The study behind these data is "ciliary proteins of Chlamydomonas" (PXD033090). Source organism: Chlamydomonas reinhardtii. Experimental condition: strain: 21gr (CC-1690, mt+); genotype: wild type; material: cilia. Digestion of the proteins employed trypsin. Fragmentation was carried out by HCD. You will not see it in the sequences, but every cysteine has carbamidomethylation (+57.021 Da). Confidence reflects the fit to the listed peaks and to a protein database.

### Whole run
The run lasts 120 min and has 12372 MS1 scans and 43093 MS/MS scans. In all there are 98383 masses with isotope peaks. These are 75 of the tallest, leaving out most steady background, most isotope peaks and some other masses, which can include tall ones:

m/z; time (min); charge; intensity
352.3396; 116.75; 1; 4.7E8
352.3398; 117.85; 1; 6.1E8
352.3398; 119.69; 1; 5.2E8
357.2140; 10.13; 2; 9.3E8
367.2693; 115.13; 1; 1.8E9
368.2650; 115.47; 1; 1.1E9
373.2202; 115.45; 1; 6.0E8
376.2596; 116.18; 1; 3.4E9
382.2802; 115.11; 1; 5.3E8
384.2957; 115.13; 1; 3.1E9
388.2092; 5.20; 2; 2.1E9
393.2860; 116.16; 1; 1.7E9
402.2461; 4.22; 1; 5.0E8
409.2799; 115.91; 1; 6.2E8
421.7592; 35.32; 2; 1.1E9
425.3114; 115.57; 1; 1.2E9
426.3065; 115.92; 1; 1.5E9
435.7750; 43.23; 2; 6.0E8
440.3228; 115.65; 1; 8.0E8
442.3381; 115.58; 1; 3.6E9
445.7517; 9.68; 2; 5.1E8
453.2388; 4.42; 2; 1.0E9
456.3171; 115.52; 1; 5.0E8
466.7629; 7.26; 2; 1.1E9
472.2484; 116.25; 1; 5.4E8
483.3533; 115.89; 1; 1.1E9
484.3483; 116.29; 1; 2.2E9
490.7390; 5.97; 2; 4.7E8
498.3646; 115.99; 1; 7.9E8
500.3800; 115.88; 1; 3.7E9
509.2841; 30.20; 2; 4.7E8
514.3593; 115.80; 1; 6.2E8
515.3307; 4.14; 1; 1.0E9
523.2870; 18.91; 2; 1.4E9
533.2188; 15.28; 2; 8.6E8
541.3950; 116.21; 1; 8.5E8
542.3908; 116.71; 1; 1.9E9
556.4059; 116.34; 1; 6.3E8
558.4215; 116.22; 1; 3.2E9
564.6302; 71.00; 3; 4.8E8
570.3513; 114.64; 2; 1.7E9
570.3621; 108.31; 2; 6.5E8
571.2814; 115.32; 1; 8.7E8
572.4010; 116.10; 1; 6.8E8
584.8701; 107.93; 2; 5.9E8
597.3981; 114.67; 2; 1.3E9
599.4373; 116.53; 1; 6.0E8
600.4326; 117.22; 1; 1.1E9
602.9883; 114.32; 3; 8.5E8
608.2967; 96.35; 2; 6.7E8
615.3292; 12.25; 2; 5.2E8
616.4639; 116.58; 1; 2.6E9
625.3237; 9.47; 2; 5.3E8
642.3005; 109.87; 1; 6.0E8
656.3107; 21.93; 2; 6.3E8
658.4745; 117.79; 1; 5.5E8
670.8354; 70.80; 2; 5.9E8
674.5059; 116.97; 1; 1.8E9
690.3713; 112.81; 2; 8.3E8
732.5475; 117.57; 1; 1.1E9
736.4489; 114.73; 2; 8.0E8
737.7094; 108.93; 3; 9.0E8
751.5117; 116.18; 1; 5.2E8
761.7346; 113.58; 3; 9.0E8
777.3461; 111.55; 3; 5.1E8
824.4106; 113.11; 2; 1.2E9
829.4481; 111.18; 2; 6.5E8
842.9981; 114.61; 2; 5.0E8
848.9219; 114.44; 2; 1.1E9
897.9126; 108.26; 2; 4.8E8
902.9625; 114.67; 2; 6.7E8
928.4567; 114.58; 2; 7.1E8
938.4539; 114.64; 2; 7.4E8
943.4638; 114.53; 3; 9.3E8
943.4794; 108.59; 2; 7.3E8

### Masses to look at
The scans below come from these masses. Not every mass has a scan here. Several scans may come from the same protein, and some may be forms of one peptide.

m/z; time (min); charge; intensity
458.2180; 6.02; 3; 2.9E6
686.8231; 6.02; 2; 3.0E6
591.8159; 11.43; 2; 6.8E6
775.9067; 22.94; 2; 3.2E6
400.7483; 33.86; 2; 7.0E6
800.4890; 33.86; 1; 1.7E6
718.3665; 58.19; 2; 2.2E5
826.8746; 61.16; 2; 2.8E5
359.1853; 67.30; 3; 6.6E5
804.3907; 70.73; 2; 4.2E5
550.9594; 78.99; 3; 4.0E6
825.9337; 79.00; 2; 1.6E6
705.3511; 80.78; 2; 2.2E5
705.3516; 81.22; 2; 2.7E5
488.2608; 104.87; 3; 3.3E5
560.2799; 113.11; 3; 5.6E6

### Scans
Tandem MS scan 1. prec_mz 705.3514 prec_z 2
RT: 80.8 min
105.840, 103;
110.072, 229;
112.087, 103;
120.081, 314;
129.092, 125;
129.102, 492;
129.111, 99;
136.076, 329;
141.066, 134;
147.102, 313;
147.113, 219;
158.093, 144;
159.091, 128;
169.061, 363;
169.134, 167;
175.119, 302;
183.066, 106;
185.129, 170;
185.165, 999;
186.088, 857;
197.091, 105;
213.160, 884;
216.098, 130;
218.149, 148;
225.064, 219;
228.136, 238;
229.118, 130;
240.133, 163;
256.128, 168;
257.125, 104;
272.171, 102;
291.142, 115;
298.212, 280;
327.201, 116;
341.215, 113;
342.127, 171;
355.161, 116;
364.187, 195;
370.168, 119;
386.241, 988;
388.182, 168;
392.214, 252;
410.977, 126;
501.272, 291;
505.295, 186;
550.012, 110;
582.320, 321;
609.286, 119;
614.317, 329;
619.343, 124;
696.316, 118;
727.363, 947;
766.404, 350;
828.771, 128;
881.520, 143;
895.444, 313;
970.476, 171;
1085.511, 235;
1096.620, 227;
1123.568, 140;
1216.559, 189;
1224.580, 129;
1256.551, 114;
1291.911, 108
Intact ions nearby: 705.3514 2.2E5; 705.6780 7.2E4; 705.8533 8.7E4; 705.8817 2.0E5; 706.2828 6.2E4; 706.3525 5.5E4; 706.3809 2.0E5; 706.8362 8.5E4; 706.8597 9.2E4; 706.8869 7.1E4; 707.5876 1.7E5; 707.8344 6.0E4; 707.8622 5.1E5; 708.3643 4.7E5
ID: ANTDLEFNLGTSK 0.99
Protein: Uncharacterized protein (CHLRE_17g700200v5, A0A2K3CNV7)
What each peak is:
mz,ion
120.08,imm(F)
129.10,y1-H2O
147.11,y1
158.09,a2
169.06,b2-NH3
186.09,b2
392.21,y4
505.30,y5
619.34,y6
766.40,y7
895.44,y8
1123.57,y10

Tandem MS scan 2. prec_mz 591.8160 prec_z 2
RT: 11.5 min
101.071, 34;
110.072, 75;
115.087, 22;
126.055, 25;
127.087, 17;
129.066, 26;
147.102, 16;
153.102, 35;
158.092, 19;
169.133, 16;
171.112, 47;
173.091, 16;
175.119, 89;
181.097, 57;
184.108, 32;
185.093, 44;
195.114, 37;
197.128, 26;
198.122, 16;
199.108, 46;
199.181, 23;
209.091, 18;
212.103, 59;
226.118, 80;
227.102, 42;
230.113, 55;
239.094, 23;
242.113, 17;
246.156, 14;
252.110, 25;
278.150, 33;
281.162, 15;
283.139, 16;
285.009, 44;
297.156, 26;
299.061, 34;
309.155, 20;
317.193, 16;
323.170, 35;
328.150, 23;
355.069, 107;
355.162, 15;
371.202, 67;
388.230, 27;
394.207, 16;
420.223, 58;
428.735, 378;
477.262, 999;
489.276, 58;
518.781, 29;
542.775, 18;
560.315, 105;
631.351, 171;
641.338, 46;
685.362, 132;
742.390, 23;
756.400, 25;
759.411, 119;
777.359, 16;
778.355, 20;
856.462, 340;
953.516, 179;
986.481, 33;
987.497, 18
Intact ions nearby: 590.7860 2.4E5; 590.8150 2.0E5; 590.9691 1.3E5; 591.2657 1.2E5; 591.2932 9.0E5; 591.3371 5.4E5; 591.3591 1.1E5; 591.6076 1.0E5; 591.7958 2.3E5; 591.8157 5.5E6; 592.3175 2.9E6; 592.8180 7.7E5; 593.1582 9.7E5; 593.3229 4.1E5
ID: GATPPQAATAAAR 0.99
Protein: Central pair complex 1 (CPC1, Q6J4H1)
What each peak is:
mz,ion
101.07,a2
129.07,b2
158.09,y1-NH3
171.11,internal TP-CO
173.09,internal AT
175.12,y1
181.10,internal TP-H2O
195.11,internal PP
198.12,internal PQ-CO
199.11,internal TP
212.10,b3-H2O
226.12,internal PQ
230.11,b3
246.16,y2
297.16,internal PQA
309.16,b4-H2O
317.19,y3
323.17,internal PPQ
371.20,y4-NH3
388.23,y4
394.21,internal PPQA
420.22,y9-NH3++
428.74,y9++
477.26,y10++
489.28,y5
518.78,y11-H2O++
560.32,y6
631.35,y7
742.39,y8-NH3
759.41,y8
856.46,y9
953.52,y10

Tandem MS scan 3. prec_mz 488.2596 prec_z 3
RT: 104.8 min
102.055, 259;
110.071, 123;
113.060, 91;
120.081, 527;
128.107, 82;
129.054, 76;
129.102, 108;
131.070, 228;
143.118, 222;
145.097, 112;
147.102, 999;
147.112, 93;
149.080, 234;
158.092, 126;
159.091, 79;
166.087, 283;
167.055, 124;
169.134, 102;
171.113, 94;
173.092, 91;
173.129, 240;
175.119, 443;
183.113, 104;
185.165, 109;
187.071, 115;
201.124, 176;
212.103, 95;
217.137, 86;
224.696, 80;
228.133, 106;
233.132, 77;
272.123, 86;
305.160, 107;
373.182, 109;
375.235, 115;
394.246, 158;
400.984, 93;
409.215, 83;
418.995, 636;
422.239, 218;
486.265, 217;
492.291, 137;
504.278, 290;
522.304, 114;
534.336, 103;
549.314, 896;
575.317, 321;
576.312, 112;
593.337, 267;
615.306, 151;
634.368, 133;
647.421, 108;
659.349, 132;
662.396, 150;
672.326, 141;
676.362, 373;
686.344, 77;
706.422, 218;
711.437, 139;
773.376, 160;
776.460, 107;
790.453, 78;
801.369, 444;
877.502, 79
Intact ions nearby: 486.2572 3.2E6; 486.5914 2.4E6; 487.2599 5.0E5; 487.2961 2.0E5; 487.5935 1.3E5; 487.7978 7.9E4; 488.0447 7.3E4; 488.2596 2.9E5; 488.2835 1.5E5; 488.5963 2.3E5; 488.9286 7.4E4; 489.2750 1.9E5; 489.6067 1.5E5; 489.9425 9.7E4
ID: RSEIEGEIGGLFR 0.99
Protein: Uncharacterized protein (CHLRE_17g700200v5, A0A2K3CNV7)
What each peak is:
mz,ion
102.06,imm(E)
120.08,imm(F)
158.09,y1-NH3
175.12,y1
228.13,internal IGG
305.16,y2-NH3
373.18,b3
486.27,b4
492.29,y4
549.31,y5
615.31,b5
662.40,y6
672.33,b6
773.38,a7
801.37,b7

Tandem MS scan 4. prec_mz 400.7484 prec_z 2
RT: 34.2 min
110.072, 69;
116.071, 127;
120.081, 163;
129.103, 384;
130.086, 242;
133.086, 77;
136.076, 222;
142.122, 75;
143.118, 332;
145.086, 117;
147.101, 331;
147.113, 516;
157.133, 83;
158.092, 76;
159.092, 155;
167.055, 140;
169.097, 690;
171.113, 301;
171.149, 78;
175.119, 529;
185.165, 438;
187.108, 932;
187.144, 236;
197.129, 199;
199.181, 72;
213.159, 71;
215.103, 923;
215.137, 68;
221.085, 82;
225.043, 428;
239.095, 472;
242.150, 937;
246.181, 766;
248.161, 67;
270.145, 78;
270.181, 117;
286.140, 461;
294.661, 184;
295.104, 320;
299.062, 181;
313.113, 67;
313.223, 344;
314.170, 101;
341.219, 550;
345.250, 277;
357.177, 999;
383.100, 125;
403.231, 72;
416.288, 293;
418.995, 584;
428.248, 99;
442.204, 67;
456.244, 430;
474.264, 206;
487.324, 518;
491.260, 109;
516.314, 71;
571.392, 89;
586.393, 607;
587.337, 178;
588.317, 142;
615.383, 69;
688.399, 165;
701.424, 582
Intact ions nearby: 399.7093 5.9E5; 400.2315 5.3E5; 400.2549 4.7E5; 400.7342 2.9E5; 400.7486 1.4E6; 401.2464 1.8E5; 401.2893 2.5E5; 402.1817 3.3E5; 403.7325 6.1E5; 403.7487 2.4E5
ID: VDVAAVVK 0.99
Protein: Central pair complex 1 (CPC1, Q6J4H1)
What each peak is:
mz,ion
129.10,y1-H2O
130.09,y1-NH3
147.11,y1
187.11,a2
215.10,b2
242.15,internal VAA
246.18,y2
270.18,internal AVV
286.14,internal DVA
314.17,b3
341.22,internal VAAV
345.25,y3
357.18,internal DVAA
416.29,y4
428.25,a5
456.24,b5
487.32,y5
586.39,y6
701.42,y7

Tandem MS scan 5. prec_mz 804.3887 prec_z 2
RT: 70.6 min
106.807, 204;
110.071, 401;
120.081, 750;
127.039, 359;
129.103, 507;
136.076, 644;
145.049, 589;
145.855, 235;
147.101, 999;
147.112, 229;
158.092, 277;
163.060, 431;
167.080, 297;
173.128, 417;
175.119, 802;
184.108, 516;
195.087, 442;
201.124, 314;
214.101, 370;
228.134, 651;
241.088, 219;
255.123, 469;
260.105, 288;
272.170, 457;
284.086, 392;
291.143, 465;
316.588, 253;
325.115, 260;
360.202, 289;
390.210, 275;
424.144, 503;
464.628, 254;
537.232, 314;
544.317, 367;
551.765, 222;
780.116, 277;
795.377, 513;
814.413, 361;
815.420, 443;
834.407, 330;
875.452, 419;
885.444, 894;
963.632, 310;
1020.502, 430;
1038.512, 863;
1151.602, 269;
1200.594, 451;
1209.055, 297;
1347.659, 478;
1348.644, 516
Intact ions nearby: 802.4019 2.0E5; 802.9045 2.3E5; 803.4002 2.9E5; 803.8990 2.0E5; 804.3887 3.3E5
ID: QMFDSLAQGQAASPR isolated at M+1 0.85 or another sequence or form 0.15
Protein: Uncharacterized protein (CHLRE_17g700200v5, A0A2K3CNV7)
What each peak is:
mz,ion
120.08,imm(F)
158.09,y1-NH3
175.12,y1
260.11,b2
272.17,y2
795.38,precursor-NH3++
814.41,y8
815.42,y8 13C
885.44,y9
1200.59,y12
1347.66,y13

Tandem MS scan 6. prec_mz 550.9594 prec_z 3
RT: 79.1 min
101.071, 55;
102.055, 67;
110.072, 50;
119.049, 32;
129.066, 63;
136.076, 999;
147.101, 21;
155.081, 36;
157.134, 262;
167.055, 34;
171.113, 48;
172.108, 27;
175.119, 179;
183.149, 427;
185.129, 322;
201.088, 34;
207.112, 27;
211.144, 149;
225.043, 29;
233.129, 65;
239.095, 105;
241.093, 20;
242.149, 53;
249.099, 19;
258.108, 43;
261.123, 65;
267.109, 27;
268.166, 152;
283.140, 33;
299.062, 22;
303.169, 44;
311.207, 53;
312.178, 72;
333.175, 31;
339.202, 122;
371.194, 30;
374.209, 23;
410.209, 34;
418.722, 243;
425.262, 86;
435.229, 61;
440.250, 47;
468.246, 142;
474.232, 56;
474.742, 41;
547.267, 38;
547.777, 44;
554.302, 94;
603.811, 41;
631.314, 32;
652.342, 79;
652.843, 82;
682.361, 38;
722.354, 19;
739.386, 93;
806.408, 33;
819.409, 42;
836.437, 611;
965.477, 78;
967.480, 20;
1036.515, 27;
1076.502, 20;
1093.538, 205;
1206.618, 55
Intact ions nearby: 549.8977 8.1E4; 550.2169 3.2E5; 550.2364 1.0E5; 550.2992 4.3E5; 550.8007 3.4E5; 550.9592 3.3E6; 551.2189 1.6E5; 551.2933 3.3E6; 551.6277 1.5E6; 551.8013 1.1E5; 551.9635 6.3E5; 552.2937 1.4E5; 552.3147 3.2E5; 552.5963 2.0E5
ID: IAYPLGAEPGQELHR 0.99
Protein: Central pair complex 1 (CPC1, Q6J4H1)
What each peak is:
mz,ion
101.07,imm(Q)
102.06,imm(E)
110.07,imm(H)
129.07,internal GA
136.08,imm(Y)
155.08,internal PG
157.13,a2
171.11,internal LG
175.12,y1
183.15,internal PL-CO
185.13,b2
201.09,internal AE
211.14,internal PL
233.13,internal YP-CO
242.15,internal LGA
258.11,internal QE
261.12,internal YP
268.17,internal PLG
283.14,internal PGQ
312.18,y2
333.18,y5-NH3++
339.20,internal PLGA
371.19,internal QEL
374.21,internal YPL
410.21,y7-NH3++
418.72,y7++
425.26,y3
435.23,y12+++
468.25,internal PLGAE
474.23,y8-H2O++
547.27,y10++
554.30,y4
603.81,y11++
652.34,y12++
652.84,y12++ 13C
682.36,y5
722.35,y6-NH3
739.39,y6
819.41,y7-NH3
836.44,y7
965.48,y8
1036.52,y9
1076.50,y10-NH3
1093.54,y10
1206.62,y11

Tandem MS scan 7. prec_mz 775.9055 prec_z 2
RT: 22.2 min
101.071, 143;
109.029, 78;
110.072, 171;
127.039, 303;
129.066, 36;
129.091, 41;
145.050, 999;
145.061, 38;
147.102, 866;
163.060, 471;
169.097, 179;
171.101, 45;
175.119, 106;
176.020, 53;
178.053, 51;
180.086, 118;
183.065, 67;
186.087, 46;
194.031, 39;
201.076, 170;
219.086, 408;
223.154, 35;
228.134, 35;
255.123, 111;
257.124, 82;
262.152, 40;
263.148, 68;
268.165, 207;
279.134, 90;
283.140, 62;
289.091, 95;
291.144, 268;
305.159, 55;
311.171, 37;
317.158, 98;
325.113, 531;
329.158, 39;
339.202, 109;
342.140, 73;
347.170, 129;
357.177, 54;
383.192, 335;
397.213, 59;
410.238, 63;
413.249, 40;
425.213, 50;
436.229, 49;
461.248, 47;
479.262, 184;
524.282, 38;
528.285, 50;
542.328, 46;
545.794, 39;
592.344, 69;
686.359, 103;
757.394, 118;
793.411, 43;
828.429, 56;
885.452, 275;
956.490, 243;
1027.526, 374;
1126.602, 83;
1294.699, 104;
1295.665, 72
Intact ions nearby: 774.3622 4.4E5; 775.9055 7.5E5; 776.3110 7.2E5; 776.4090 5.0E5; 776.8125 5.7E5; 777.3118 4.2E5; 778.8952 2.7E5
ID: AGQPAVAAGAAGTGPAGAR 0.99
Protein: Central pair complex 1 (CPC1, Q6J4H1)
What each peak is:
mz,ion
101.07,a2
129.07,b2
175.12,y1
257.12,b3
268.17,internal PAV
283.14,internal GQP
339.20,internal PAVA
410.24,internal PAVAA
425.21,b5
524.28,b6
528.29,y6
686.36,y8
757.39,y9
828.43,y10
885.45,y11
956.49,y12
1027.53,y13
1126.60,y14

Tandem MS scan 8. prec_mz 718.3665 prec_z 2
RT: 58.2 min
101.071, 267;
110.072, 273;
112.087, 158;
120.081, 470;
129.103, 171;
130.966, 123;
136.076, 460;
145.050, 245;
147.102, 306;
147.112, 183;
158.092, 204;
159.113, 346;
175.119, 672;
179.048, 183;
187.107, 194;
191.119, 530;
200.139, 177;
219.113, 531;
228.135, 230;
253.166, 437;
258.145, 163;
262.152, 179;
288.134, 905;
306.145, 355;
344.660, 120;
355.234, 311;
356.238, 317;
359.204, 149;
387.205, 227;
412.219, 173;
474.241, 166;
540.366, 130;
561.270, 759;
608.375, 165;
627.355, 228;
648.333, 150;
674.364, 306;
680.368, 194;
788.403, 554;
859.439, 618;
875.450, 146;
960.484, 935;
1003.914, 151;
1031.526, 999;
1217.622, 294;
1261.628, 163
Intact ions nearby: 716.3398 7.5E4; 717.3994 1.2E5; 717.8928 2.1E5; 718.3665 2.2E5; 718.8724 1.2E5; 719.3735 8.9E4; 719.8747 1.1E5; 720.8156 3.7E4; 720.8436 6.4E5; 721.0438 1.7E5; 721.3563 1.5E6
ID: AFSVATANISNNAR 0.99
Protein: Central pair complex 1 (CPC1, Q6J4H1)
What each peak is:
mz,ion
112.09,imm(R-NH3)
120.08,imm(F)
158.09,y1-NH3
159.11,internal SV-CO
175.12,y1
187.11,internal SV
191.12,a2
200.14,internal NI-CO
219.11,b2
228.14,internal NI
258.15,internal SVA
288.13,b3-H2O
306.15,b3
387.21,b4-H2O
474.24,y4
561.27,y5
648.33,b7
674.36,y6
788.40,y7
859.44,y8
875.45,b9
960.48,y9
1031.53,y10
1217.62,y12
1261.63,b13

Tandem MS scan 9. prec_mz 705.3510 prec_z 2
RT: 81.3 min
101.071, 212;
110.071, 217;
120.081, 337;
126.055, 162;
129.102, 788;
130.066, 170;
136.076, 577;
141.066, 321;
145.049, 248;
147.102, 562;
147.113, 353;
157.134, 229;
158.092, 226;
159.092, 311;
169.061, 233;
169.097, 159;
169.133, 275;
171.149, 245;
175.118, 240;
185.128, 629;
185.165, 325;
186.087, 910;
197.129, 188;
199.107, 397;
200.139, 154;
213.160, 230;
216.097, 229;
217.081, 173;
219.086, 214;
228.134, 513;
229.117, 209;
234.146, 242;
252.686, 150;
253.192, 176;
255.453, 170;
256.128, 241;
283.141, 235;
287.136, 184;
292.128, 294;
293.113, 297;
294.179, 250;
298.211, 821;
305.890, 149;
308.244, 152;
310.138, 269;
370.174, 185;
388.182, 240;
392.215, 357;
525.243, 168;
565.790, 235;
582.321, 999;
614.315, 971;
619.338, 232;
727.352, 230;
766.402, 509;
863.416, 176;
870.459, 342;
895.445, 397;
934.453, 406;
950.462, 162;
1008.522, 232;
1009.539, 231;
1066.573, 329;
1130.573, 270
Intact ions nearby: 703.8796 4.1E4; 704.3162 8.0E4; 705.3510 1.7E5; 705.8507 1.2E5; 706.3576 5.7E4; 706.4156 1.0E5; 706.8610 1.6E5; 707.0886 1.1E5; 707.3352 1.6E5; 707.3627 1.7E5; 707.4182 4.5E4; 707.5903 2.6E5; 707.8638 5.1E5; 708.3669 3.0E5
The same precursor as scan 1. Recurring here: that scan's b2, y1, y4, y6, y7 and y8.
ID: ANTDLEFNLGTSK 0.99
Protein: Uncharacterized protein (CHLRE_17g700200v5, A0A2K3CNV7)
What each peak is:
mz,ion
120.08,imm(F)
129.10,y1-H2O
147.11,y1
158.09,a2
169.06,b2-NH3
186.09,b2
234.15,y2
287.14,b3
392.22,y4
619.34,y6
766.40,y7
895.45,y8
1008.52,y9

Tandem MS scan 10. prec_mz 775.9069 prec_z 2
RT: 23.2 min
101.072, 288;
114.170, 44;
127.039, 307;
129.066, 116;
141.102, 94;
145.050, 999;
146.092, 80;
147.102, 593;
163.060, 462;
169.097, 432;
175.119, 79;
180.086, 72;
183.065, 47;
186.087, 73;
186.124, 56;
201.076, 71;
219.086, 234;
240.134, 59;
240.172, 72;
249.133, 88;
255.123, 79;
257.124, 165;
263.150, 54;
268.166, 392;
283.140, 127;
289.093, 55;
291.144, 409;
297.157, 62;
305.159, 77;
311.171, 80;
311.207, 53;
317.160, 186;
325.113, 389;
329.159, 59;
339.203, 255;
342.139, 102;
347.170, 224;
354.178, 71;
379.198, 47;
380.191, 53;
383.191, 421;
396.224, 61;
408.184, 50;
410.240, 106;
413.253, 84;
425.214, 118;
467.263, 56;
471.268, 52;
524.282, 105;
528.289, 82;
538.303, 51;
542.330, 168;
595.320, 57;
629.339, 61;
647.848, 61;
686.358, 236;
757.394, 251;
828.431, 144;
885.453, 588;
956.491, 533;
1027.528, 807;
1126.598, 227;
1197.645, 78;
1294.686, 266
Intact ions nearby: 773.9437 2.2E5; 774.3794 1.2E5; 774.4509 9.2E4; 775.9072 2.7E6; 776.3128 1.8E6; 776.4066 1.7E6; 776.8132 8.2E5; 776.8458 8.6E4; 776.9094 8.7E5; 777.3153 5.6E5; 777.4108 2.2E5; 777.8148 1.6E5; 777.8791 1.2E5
The same precursor as scan 7. Recurring here: scan 7's y6, y8, y9, y10, y11, y12, y13 and y14.
ID: AGQPAVAAGAAGTGPAGAR 0.99
Protein: Central pair complex 1 (CPC1, Q6J4H1)
What each peak is:
mz,ion
101.07,a2
129.07,b2
175.12,y1
257.12,b3
268.17,internal PAV
283.14,internal GQP
297.16,internal QPA
339.20,internal PAVA
354.18,b4
379.20,y9++
396.22,internal QPAV
408.18,b5-NH3
410.24,internal PAVAA
425.21,b5
467.26,internal PAVAAG
471.27,y5
524.28,b6
528.29,y6
595.32,b7
629.34,y7
647.85,y16++
686.36,y8
757.39,y9
828.43,y10
885.45,y11
956.49,y12
1027.53,y13
1126.60,y14
1197.65,y15
1294.69,y16

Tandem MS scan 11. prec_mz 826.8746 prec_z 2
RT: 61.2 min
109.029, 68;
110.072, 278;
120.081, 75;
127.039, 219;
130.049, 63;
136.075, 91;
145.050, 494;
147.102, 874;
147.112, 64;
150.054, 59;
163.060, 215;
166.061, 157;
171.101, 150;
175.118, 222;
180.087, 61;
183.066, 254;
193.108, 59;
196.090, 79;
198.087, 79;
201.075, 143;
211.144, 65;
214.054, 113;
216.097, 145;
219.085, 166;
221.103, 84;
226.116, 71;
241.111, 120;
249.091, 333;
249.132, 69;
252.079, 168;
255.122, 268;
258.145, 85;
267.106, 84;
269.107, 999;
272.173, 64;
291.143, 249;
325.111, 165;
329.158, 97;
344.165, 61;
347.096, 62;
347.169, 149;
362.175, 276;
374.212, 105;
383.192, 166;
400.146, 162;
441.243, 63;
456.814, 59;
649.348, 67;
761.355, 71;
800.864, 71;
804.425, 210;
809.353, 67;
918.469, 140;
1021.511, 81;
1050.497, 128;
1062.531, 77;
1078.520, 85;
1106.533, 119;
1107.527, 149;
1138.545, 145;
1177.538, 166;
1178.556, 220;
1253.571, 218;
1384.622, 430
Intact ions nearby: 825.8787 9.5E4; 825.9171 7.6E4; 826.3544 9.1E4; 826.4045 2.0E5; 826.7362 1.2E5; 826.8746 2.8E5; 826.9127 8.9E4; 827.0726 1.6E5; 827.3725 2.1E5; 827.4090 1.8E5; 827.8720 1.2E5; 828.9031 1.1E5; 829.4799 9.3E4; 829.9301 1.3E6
ID: MHMDGYNPYAVAQR 0.99
Protein: Uncharacterized protein (CHLRE_17g700200v5, A0A2K3CNV7)
What each peak is:
mz,ion
110.07,imm(H)
136.08,imm(Y)
175.12,y1
241.11,a2
269.11,b2
374.21,y3
400.15,b3
761.36,y13++
804.43,y7
918.47,y8
1138.55,y10
1253.57,y11
1384.62,y12

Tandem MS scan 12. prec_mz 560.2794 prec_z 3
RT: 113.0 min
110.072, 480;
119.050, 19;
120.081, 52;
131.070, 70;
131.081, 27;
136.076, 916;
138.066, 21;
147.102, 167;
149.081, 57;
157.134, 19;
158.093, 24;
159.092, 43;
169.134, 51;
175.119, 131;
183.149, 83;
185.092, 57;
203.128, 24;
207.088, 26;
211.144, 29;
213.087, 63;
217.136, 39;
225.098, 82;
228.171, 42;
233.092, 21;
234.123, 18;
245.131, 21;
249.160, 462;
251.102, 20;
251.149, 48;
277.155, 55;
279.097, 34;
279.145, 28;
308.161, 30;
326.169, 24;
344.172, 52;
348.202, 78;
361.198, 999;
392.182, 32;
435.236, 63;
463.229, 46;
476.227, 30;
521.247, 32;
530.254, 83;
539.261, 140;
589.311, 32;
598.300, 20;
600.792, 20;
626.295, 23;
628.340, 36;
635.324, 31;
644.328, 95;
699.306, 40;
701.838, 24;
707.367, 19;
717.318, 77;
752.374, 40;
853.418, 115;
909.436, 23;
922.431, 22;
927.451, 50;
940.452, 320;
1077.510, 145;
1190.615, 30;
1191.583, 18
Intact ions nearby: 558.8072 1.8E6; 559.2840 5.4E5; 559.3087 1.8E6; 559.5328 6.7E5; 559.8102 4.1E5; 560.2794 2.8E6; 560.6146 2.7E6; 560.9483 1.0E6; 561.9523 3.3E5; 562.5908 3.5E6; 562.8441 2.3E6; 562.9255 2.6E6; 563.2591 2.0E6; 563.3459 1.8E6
ID: LYDPLHSTYLDWR 0.99
Protein: Central pair complex 1 (CPC1, Q6J4H1)
What each peak is:
mz,ion
110.07,imm(H)
136.08,imm(Y)
158.09,y1-NH3
159.09,imm(W)
175.12,y1
183.15,internal PL-CO
185.09,internal DP-CO
207.09,internal HS-H2O
211.14,internal PL
213.09,internal DP
225.10,internal HS
249.16,a2
251.10,internal YD-CO
251.15,internal LH
277.16,b2
279.10,internal YD
326.17,internal DPL
344.17,y2-NH3
348.20,internal PLH
361.20,y2
392.18,b3
435.24,internal PLHS
463.23,internal DPLH
476.23,y3
530.25,y8-H2O++
539.26,y8++
589.31,y4
635.32,y10-H2O++
644.33,y10++
701.84,y11++
752.37,y5
853.42,y6
927.45,b8
940.45,y7
1077.51,y8

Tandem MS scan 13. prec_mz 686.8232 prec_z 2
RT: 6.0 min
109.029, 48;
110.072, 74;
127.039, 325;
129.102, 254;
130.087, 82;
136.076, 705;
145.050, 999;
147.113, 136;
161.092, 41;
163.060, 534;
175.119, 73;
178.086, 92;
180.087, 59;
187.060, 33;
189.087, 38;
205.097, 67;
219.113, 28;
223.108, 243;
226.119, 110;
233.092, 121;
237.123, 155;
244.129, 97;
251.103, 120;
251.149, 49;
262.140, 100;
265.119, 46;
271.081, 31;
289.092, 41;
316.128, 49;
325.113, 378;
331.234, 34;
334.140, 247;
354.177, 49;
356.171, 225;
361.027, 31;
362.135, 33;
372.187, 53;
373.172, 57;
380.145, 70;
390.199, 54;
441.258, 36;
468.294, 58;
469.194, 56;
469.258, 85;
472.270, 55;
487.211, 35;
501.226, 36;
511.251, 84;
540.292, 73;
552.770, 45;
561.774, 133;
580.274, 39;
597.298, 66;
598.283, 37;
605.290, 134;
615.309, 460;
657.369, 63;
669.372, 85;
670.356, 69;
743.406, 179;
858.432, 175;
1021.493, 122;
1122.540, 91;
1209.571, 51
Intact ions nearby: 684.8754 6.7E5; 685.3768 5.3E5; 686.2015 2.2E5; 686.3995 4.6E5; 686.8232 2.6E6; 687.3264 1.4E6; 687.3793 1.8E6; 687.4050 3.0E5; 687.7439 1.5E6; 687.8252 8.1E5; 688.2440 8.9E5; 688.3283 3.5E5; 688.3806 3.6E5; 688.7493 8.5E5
ID: YSTYDKPQQDK 0.99
Protein: Uncharacterized protein (CHLRE_17g700200v5, A0A2K3CNV7)
What each peak is:
mz,ion
129.10,y1-H2O
130.09,y1-NH3
136.08,imm(Y)
147.11,y1
161.09,internal ST-CO
189.09,internal ST
223.11,a2
226.12,internal PQ
233.09,b2-H2O
237.12,internal TY-CO
244.13,y2-H2O
251.10,b2
262.14,y2
265.12,internal TY
334.14,b3-H2O
354.18,internal PQQ
362.14,internal TYD-H2O
372.19,y3-H2O
373.17,y3-NH3
380.15,internal TYD
390.20,y3
501.23,y4-NH3
511.25,y8++
552.77,y9-H2O++
561.77,y9++
597.30,y5-H2O
598.28,y5-NH3
605.29,y10++
615.31,y5
743.41,y6
858.43,y7
1021.49,y8
1122.54,y9
1209.57,y10

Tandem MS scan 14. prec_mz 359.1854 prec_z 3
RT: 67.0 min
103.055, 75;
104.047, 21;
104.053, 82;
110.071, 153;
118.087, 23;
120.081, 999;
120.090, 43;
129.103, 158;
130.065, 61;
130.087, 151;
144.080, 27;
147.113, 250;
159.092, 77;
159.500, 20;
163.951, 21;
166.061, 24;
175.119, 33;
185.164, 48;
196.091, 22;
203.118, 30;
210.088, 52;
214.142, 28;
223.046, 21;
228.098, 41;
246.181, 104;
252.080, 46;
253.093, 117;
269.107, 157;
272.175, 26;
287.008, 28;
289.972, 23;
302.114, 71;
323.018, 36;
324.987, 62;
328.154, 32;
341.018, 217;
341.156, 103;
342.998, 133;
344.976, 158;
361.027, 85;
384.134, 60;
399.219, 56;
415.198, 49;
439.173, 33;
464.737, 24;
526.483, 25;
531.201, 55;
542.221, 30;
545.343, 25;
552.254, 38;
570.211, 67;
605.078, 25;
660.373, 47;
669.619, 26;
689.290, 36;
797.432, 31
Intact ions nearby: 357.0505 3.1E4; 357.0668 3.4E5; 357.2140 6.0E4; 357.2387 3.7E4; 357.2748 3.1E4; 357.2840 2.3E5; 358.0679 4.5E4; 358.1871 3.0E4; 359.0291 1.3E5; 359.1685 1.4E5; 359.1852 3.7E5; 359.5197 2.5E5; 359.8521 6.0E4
ID: FMHDWIVK 0.99
Protein: Uncharacterized protein (CHLRE_17g700200v5, A0A2K3CNV7)
What each peak is:
mz,ion
104.05,imm(M)
110.07,imm(H)
120.08,imm(F)
129.10,y1-H2O
130.09,y1-NH3
147.11,y1
159.09,imm(W)
246.18,y2
253.09,internal HD
269.11,internal MH
302.11,internal DW
384.13,internal MHD
399.22,y6++
415.20,internal DWI
439.17,internal HDW
464.74,y7++
531.20,b4
545.34,y4
552.25,internal HDWI
570.21,internal MHDW
660.37,y5
797.43,y6

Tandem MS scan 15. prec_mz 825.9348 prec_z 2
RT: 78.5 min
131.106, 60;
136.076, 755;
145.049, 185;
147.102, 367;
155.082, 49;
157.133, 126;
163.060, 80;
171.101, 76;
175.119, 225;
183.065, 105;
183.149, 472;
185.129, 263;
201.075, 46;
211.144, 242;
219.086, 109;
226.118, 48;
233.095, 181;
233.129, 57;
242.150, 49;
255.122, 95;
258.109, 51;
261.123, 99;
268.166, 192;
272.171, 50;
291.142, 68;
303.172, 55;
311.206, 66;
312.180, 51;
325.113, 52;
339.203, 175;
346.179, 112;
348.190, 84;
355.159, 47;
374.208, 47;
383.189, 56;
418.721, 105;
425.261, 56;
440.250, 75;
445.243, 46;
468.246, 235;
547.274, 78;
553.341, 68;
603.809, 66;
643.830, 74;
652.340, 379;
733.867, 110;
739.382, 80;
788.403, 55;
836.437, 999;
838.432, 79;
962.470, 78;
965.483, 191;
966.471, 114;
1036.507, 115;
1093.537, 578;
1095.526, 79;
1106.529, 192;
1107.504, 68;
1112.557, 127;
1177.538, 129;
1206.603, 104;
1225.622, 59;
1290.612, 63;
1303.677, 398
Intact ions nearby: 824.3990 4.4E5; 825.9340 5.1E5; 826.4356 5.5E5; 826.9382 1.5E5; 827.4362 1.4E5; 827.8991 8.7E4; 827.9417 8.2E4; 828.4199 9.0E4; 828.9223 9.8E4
Same neutral mass as scan 6, at another charge. Recurring here: that scan's y7++, y8, y9, y10, y10++, y11, y11++ and y12++.
ID: IAYPLGAEPGQELHR 0.99
Protein: Central pair complex 1 (CPC1, Q6J4H1)
What each peak is:
mz,ion
136.08,imm(Y)
155.08,internal PG
157.13,a2
175.12,y1
183.15,internal PL-CO
185.13,b2
211.14,internal PL
233.13,internal YP-CO
242.15,internal LGA
258.11,internal QE
261.12,internal YP
268.17,internal PLG
312.18,y2
339.20,internal PLGA
348.19,b3
355.16,internal GAEP
374.21,internal YPL
418.72,y7++
425.26,y3
445.24,b4
468.25,internal PLGAE
547.27,y10++
603.81,y11++
643.83,y12-NH3++
652.34,y12++
733.87,y13++
739.38,y6
836.44,y7
965.48,y8
1036.51,y9
1093.54,y10
1206.60,y11
1303.68,y12

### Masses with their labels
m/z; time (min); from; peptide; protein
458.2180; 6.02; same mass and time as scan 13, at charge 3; YSTYDKPQQDK; Uncharacterized protein (A0A2K3CNV7)
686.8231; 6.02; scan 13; YSTYDKPQQDK; Uncharacterized protein (A0A2K3CNV7)
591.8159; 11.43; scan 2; GATPPQAATAAAR; CPC1
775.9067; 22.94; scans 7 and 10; AGQPAVAAGAAGTGPAGAR; CPC1
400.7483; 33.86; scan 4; VDVAAVVK; CPC1
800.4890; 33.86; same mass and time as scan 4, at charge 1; VDVAAVVK; CPC1
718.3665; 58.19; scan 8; AFSVATANISNNAR; CPC1
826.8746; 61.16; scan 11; MHMDGYNPYAVAQR; Uncharacterized protein (A0A2K3CNV7)
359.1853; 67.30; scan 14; FMHDWIVK; Uncharacterized protein (A0A2K3CNV7)
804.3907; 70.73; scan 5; QMFDSLAQGQAASPR isolated at M+1; Uncharacterized protein (A0A2K3CNV7)
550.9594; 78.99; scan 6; IAYPLGAEPGQELHR; CPC1
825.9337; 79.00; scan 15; IAYPLGAEPGQELHR; CPC1
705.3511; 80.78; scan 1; ANTDLEFNLGTSK; Uncharacterized protein (A0A2K3CNV7)
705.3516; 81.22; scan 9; ANTDLEFNLGTSK; Uncharacterized protein (A0A2K3CNV7)
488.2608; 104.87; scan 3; RSEIEGEIGGLFR; Uncharacterized protein (A0A2K3CNV7)
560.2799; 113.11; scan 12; LYDPLHSTYLDWR; CPC1

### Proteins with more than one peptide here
- Scans 1, 3, 5, 9, 11, 13 and 14: 6 peptides of Uncharacterized protein (CHLRE_17g700200v5, A0A2K3CNV7). These scans cover residues 40-52, 91-98, 106-119, 145-155, 230-242 and 329-343 of its 539 residues.
- Scans 2, 4, 6, 7, 8, 10, 12 and 15: 6 peptides of Central pair complex 1 (CPC1, Q6J4H1). These scans cover residues 1610-1622, 1788-1801, 1810-1824, 1830-1837 and 1844-1875 of its 1929 residues.